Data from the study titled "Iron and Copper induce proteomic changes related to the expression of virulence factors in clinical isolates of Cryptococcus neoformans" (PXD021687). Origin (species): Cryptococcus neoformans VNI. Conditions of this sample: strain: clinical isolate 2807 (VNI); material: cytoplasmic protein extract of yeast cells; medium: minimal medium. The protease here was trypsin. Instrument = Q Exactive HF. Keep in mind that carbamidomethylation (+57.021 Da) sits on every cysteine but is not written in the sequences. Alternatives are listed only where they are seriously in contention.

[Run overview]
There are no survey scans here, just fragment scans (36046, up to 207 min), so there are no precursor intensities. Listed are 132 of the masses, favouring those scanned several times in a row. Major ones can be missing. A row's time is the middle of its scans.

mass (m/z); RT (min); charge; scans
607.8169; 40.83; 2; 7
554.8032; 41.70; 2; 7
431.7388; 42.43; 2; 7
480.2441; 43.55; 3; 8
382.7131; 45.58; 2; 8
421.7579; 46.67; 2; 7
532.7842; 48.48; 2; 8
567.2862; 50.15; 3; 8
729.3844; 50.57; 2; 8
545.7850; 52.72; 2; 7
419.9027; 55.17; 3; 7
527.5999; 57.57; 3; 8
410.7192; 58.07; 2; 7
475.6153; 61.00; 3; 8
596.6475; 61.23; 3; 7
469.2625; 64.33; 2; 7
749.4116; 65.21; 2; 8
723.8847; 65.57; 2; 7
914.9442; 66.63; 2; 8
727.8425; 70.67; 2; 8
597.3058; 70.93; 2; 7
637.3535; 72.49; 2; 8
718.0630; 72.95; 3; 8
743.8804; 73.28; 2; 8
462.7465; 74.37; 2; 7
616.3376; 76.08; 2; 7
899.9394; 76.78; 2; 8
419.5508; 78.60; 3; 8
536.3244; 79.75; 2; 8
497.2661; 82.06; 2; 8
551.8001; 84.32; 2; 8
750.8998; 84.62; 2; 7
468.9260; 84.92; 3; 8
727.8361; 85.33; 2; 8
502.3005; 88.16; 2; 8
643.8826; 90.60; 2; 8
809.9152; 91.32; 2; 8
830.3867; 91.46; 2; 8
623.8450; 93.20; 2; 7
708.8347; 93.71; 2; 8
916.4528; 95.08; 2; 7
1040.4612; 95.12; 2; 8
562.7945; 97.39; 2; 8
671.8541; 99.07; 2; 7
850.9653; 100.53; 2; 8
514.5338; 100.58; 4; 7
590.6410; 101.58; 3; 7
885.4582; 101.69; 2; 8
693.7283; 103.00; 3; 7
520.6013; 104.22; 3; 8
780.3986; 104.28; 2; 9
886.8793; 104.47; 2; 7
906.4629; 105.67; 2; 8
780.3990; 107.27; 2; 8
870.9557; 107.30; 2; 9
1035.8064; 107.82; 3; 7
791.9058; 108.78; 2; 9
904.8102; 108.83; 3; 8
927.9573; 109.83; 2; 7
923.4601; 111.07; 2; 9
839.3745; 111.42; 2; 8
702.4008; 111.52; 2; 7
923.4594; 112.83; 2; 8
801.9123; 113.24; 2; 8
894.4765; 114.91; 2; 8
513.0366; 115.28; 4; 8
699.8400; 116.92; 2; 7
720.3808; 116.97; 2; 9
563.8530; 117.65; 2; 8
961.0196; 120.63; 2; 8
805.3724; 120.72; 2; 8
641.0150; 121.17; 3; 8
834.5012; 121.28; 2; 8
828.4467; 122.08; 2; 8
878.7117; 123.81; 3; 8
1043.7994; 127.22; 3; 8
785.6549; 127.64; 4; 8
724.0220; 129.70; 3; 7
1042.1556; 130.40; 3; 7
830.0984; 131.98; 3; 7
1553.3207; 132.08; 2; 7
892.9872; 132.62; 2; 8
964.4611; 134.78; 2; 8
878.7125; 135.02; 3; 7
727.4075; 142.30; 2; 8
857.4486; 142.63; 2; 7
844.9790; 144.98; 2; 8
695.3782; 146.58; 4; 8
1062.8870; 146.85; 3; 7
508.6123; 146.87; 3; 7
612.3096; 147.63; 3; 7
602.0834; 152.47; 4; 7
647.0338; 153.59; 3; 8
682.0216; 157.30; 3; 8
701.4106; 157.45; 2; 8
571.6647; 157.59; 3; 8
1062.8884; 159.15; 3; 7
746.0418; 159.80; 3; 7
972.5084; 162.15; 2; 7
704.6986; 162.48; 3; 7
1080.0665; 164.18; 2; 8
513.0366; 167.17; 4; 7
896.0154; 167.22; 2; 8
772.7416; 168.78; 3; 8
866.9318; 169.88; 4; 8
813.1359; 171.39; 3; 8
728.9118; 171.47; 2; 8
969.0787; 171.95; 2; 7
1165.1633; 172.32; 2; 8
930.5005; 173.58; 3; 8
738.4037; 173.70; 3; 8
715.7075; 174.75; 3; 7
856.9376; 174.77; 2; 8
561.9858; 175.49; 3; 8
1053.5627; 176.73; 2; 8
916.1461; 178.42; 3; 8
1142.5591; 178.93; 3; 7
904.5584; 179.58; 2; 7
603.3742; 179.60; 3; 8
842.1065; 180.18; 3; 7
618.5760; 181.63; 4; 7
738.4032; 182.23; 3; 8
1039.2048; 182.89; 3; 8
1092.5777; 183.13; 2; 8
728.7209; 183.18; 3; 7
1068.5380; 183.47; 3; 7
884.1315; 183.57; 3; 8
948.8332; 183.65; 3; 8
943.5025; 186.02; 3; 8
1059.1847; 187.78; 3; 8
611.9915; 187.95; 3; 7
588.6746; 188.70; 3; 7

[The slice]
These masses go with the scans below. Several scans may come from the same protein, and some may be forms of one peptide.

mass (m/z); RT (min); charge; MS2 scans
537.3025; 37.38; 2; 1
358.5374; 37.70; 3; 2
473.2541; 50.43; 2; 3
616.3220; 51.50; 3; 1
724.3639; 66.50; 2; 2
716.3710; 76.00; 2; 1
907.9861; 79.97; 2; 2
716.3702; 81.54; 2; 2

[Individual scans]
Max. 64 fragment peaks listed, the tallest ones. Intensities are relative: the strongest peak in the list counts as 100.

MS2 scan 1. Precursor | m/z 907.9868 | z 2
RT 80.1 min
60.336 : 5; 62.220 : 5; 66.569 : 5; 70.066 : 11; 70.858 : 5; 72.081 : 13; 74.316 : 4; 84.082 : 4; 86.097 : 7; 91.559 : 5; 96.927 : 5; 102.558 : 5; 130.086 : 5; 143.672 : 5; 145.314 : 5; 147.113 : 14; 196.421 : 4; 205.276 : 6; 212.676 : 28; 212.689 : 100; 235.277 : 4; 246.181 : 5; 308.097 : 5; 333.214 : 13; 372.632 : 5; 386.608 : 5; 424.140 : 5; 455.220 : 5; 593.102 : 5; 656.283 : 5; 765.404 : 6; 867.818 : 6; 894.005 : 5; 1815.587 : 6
Peak identities:
y1	147.113
y2	246.181
y3	333.214
y7	765.404
y1-NH3	130.086
imm. P	70.066
imm. V	72.081
imm. K-NH3	84.082
imm. L/I	86.097
Sequence: LNRLPAAAAGDMVMASVK (0.60)

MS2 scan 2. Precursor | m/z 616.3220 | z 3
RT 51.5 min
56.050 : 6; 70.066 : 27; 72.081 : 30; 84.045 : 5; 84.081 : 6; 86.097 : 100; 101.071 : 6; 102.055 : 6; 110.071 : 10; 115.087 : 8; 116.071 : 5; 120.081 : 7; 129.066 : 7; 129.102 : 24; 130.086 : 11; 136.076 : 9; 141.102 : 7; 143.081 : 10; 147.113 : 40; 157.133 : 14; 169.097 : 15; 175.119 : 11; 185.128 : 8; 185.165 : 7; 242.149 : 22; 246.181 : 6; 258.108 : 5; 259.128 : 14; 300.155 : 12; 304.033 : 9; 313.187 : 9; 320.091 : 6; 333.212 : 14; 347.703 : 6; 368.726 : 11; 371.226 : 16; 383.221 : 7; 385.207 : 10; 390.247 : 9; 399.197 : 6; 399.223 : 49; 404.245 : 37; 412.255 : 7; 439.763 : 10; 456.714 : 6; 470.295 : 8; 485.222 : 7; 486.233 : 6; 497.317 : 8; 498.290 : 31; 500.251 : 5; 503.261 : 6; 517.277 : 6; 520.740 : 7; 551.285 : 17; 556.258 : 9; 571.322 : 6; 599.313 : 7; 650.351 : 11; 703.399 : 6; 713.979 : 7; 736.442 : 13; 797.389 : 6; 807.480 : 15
Peak identities:
y1	147.113
y2	246.181
y3	333.212
y4	404.245
y5	551.285
y6	650.351
y7	797.389
y7++	399.197
y8++	456.714
y9++	485.222
y10++	520.740
y11++	556.258
b4	497.317
b7	736.442
b7++	368.726
b8	807.480
b9++	439.763
y1-H2O	129.102
y1-NH3	130.086
b11-NH3++	517.277
internal-AG-CO	101.071
internal-AA-CO	115.087
internal-AG	129.066
internal-PA-CO	141.102
internal-AA	143.081
internal-PA	169.097
internal-GDM(+15.99)	320.091
imm. P	70.066
imm. V	72.081
imm. K-NH3	84.081
imm. L/I	86.097
Sequence: LNRLPAAAAGDM(+15.99)VM(+15.99)ASVK (0.99)

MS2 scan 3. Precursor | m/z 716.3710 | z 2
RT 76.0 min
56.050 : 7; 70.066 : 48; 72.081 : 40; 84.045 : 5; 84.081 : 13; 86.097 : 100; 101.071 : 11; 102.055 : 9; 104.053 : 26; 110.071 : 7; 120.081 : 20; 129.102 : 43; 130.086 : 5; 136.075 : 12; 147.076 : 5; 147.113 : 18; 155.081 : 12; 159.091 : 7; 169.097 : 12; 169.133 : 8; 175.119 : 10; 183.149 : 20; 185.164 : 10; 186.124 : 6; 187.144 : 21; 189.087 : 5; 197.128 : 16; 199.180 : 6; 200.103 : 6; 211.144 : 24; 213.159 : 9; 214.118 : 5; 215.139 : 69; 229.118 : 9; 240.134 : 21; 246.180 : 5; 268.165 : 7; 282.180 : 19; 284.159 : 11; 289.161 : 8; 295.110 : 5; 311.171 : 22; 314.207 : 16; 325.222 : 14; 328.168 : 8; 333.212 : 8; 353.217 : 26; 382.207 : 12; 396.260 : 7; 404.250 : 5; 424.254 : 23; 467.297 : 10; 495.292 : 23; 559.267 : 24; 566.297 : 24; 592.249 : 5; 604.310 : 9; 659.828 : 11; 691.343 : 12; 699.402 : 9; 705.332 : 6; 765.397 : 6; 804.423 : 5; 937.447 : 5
Relative to scan 2, this peptide measures about 415.22 Da lighter. Shared peaks include scan 2's y1, y2, y3 and y4.
Peak identities:
y1	147.113
y2	246.180
y3	333.212
y4	404.250
y7	765.397
y9	937.447
y14++	659.828
b2	211.144
b3	282.180
b4	353.217
b5	424.254
b6	495.292
y1-H2O	129.102
y1-NH3	130.086
a2	183.149
a4	325.222
a5	396.260
a6	467.297
internal-PA	169.097
internal-AAG	200.103
internal-AAA	214.118
internal-PAA	240.134
internal-PAAA	311.171
internal-PAAAA	382.207
imm. P	70.066
imm. V	72.081
imm. K-NH3	84.081
imm. L/I	86.097
imm. M	104.053
Sequence: LPAAAAGDMVMASVK (0.99)

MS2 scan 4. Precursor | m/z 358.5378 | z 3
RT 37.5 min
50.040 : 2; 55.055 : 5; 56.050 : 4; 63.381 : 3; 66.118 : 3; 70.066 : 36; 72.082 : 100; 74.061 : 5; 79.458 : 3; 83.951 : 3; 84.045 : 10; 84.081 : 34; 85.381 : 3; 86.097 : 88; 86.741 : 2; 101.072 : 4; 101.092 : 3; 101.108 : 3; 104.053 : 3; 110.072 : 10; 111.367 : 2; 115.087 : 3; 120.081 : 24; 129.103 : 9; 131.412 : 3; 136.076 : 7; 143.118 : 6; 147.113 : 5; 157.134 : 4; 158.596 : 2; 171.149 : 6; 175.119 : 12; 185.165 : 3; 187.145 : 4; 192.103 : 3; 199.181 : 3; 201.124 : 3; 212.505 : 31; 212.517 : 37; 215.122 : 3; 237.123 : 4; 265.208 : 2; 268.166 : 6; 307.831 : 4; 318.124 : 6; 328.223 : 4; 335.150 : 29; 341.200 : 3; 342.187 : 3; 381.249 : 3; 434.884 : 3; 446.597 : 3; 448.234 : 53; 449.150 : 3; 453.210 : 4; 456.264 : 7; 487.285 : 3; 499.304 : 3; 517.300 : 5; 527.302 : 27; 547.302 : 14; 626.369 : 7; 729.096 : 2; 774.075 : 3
Peak identities:
y1	175.119
y2	335.150
y3	448.234
y4	547.302
b4	456.264
b5	527.302
b6	626.369
y2-NH3	318.124
b3-H2O	341.200
b3-NH3	342.187
a1	101.108
a5	499.304
internal-PAV	268.166
internal-PAVI	381.249
imm. P	70.066
imm. V	72.082
imm. K-NH3	84.081
imm. L/I	86.097
imm. M	104.053
Sequence: KVMPAVICR (0.98)

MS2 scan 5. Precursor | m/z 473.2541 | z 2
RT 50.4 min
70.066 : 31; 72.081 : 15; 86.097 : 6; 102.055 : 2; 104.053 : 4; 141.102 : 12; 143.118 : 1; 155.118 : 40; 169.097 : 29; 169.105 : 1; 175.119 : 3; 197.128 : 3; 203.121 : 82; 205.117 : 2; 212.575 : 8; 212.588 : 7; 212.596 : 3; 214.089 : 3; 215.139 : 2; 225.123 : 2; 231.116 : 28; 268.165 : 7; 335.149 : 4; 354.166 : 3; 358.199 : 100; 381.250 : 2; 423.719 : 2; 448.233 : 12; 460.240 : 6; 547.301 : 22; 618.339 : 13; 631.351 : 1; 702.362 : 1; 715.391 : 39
Relative to scan 4, the neutral mass is about 128.10 Da lighter. Recurring here: scan 4's y1, y2, y3 and y4.
Peak identities:
y1	175.119
y2	335.149
y3	448.233
y4	547.301
y5	618.339
y6	715.391
y6++	358.199
y7++	423.719
b2	231.116
a2	203.121
internal-PA-CO	141.102
internal-PA	169.097
internal-PAV	268.165
internal-PAVI	381.250
imm. P	70.066
imm. V	72.081
imm. L/I	86.097
imm. M	104.053
Sequence: VMPAVICR (0.99)

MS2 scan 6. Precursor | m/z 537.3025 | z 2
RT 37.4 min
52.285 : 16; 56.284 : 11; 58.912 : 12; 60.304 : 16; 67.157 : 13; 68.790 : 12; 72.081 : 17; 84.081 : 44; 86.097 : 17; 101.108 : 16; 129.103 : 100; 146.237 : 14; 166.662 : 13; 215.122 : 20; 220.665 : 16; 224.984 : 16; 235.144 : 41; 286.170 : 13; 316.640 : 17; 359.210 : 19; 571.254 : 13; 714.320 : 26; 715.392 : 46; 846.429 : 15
Peak identities:
y6	715.392
y7	846.429
b3	359.210
a1	101.108
imm. V	72.081
imm. K-NH3	84.081
imm. L/I	86.097
Sequence: KVMPAVICR (0.90)

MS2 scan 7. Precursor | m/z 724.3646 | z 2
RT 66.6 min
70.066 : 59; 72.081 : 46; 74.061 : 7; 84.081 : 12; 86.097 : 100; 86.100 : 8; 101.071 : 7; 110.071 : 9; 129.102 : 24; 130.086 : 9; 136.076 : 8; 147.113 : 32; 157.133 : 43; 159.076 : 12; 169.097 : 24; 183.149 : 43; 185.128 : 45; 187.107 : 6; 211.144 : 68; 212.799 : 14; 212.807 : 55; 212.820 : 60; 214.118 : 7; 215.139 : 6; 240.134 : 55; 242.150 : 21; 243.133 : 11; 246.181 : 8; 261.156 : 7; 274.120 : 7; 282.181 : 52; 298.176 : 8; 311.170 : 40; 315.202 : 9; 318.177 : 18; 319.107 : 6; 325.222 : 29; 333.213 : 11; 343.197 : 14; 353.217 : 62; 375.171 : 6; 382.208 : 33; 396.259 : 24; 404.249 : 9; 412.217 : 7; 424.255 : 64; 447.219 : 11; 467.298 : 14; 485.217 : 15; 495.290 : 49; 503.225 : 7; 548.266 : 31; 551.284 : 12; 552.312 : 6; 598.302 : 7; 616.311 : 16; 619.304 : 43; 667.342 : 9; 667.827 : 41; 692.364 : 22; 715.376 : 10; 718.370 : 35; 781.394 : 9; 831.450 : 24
Compared with scan 3, this peptide measures about 15.99 Da heavier. Recurring here: scan 3's b3, b4, b5, b6, y1, y2, y3 and y4. Shifted by that mass, divided by the ion's charge: scan 3's y7 to 781.394, y14++ to 667.827.
Peak identities:
y1	147.113
y2	246.181
y3	333.213
y4	404.249
y5	551.284
y7	781.394
y11++	548.266
y13++	619.304
y14++	667.827
b2	211.144
b3	282.181
b4	353.217
b5	424.255
b6	495.290
b7	552.312
b8	667.342
y1-H2O	129.102
y1-NH3	130.086
y3-H2O	315.202
a2	183.149
a4	325.222
a5	396.259
a6	467.298
prec-CH4SO++	692.364
internal-AS	159.076
internal-PA	169.097
internal-SV	187.107
internal-AAA	214.118
internal-PAA	240.134
internal-PAAA	311.170
internal-PAAAA	382.208
imm. P	70.066
imm. V	72.081
imm. K-NH3	84.081
imm. L/I	86.097
Sequence: LPAAAAGDMVM(+15.99)ASVK (0.95)
Apparently also in the isolation window: LAGTCIIVATEGNK, 2+, precursor 723.88. Ions: b2 185.128, b3 242.150, y2 261.156, y3 318.177, b4 343.197, y4 447.219, b5 503.225, b6 616.311, y7 718.370, y8 831.450

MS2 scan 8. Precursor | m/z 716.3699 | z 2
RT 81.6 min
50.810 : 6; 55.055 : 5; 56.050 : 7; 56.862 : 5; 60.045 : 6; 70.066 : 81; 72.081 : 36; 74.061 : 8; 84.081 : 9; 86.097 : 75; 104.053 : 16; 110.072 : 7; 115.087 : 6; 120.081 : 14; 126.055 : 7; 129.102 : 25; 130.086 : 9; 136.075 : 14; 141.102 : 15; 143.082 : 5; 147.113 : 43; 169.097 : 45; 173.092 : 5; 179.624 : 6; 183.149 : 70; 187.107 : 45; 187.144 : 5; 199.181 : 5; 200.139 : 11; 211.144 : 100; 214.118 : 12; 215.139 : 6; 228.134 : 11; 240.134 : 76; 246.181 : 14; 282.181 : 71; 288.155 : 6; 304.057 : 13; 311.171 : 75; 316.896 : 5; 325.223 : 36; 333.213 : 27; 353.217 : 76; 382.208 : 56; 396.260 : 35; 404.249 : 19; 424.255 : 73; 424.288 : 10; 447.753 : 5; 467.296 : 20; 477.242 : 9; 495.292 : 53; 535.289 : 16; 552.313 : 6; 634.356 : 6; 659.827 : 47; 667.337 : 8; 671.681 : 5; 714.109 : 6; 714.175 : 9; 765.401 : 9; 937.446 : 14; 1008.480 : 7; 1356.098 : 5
Same precursor as scan 3, but 6 min later. Recurring here: that scan's b6, y1, y2, y3, y4, y7, y9 and y14++.
Peak identities:
y1	147.113
y2	246.181
y3	333.213
y4	404.249
y5	535.289
y6	634.356
y7	765.401
y9	937.446
y10	1008.480
y14++	659.827
b2	211.144
b3	282.181
b4	353.217
b5	424.255
b6	495.292
b7	552.313
b8	667.337
y1-H2O	129.102
y1-NH3	130.086
a2	183.149
a4	325.223
a5	396.260
a6	467.296
internal-AA-CO	115.087
internal-PA-CO	141.102
internal-AA	143.082
internal-PA	169.097
internal-SV	187.107
internal-AAA	214.118
internal-PAA	240.134
internal-PAAA	311.171
internal-PAAAA	382.208
imm. S	60.045
imm. P	70.066
imm. V	72.081
imm. K-NH3	84.081
imm. L/I	86.097
imm. M	104.053
Sequence: LPAAAAGDMVMASVK (0.99)

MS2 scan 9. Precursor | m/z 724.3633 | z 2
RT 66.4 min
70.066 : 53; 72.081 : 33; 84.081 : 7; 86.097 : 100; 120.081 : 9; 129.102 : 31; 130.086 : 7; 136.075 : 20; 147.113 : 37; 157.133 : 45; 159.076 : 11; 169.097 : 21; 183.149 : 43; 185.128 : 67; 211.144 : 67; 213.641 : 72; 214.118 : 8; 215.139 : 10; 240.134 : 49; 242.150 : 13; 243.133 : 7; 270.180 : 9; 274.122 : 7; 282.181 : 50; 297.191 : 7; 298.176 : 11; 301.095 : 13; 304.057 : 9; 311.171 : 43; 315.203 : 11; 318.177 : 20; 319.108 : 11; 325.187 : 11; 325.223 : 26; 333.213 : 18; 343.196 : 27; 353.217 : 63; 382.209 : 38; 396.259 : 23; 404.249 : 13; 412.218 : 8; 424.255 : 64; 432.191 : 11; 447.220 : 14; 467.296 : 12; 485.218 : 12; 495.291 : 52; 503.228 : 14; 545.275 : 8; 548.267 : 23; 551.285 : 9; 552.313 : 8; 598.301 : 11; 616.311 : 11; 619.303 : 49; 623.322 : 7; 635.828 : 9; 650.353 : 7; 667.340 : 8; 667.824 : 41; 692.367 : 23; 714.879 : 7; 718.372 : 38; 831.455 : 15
The same precursor as scan 7 and at about the same time. Recurring here: scan 7's b8, y1, y3, y4, y5, y11++, y13++ and y14++.
Peak identities:
y1	147.113
y3	333.213
y4	404.249
y5	551.285
y6	650.353
y11++	548.267
y13++	619.303
y14++	667.824
b2	211.144
b3	282.181
b4	353.217
b5	424.255
b6	495.291
b7	552.313
b8	667.340
y1-H2O	129.102
y1-NH3	130.086
y3-H2O	315.203
y14-CH4SO++	635.828
a2	183.149
a4	325.223
a5	396.259
a6	467.296
prec-CH4SO++	692.367
internal-AS	159.076
internal-PA	169.097
internal-AAA	214.118
internal-PAA	240.134
internal-PAAA	311.171
internal-PAAAA	382.209
imm. P	70.066
imm. V	72.081
imm. K-NH3	84.081
imm. L/I	86.097
Sequence: LPAAAAGDMVM(+15.99)ASVK (0.85)
Apparently also in the isolation window: LAGTCIIVATEGNK, 2+, precursor 723.88. Ions: b2 185.128, b3 242.150, y3 318.177, b4 343.196, y4 447.220, b5 503.228, b6 616.311, y7 718.372, y8 831.455

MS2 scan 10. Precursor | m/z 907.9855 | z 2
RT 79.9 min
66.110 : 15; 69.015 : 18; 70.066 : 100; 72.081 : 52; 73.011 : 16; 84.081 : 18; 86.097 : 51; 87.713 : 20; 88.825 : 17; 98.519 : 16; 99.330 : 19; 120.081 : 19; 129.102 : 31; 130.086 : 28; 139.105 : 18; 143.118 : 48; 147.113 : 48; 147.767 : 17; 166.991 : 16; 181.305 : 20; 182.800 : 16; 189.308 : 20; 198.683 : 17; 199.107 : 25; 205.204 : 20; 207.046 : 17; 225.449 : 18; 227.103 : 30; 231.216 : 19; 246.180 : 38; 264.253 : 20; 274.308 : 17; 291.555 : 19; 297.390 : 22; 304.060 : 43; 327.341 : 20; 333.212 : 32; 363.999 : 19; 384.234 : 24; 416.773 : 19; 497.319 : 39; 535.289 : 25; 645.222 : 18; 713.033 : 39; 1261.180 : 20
Compared with scan 2, this peptide measures about 31.99 Da lighter. The peaks in common include that scan's b4, y1, y2 and y3.
Peak identities:
y1	147.113
y2	246.180
y3	333.212
y5	535.289
b3	384.234
b4	497.319
y1-H2O	129.102
y1-NH3	130.086
imm. P	70.066
imm. V	72.081
imm. K-NH3	84.081
imm. L/I	86.097
Sequence: LNRLPAAAAGDMVMASVK (0.90)

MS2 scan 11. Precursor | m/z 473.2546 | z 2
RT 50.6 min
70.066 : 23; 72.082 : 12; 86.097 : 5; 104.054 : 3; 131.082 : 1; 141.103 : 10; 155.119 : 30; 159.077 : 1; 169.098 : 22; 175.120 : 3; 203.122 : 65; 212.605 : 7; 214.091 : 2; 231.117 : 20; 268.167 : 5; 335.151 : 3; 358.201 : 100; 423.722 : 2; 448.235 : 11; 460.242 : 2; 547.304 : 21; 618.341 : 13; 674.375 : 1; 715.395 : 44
Same precursor as scan 5 and at about the same time. Shared peaks include that scan's y1, y2, y3, y4, y5, y6, y6++ and y7++.
Peak identities:
y1	175.120
y2	335.151
y3	448.235
y4	547.304
y5	618.341
y6	715.395
y6++	358.201
y7++	423.722
b2	231.117
a2	203.122
internal-PA-CO	141.103
internal-PA	169.098
internal-PAV	268.167
imm. P	70.066
imm. V	72.082
imm. L/I	86.097
imm. M	104.054
Sequence: VMPAVICR (0.99)

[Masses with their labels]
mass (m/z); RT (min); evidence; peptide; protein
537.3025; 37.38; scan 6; KVMPAVICR; Large subunit ribosomal protein L23 (J9W225)
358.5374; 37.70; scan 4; KVMPAVICR; Large subunit ribosomal protein L23 (J9W225)
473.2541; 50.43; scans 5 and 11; VMPAVICR; Large subunit ribosomal protein L23 (J9W225)
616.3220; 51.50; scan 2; LNRLPAAAAGDM(+15.99)VM(+15.99)ASVK; Large subunit ribosomal protein L23 (J9W225)
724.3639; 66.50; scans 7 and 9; LPAAAAGDMVM(+15.99)ASVK; Large subunit ribosomal protein L23 (J9W225)
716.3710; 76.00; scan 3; LPAAAAGDMVMASVK; Large subunit ribosomal protein L23 (J9W225)
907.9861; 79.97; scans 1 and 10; LNRLPAAAAGDMVMASVK; Large subunit ribosomal protein L23 (J9W225)
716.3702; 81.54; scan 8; LPAAAAGDMVMASVK; Large subunit ribosomal protein L23 (J9W225)

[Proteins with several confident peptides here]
- Scans 2, 3, 4, 5, 6, 7, 8, 9, 10 and 11: 4 peptides of Large subunit ribosomal protein L23 (CNAG_01976, J9W225). These scans cover residues 47-64 and 73-81 of its 138 residues. Scan 1 may belong here too.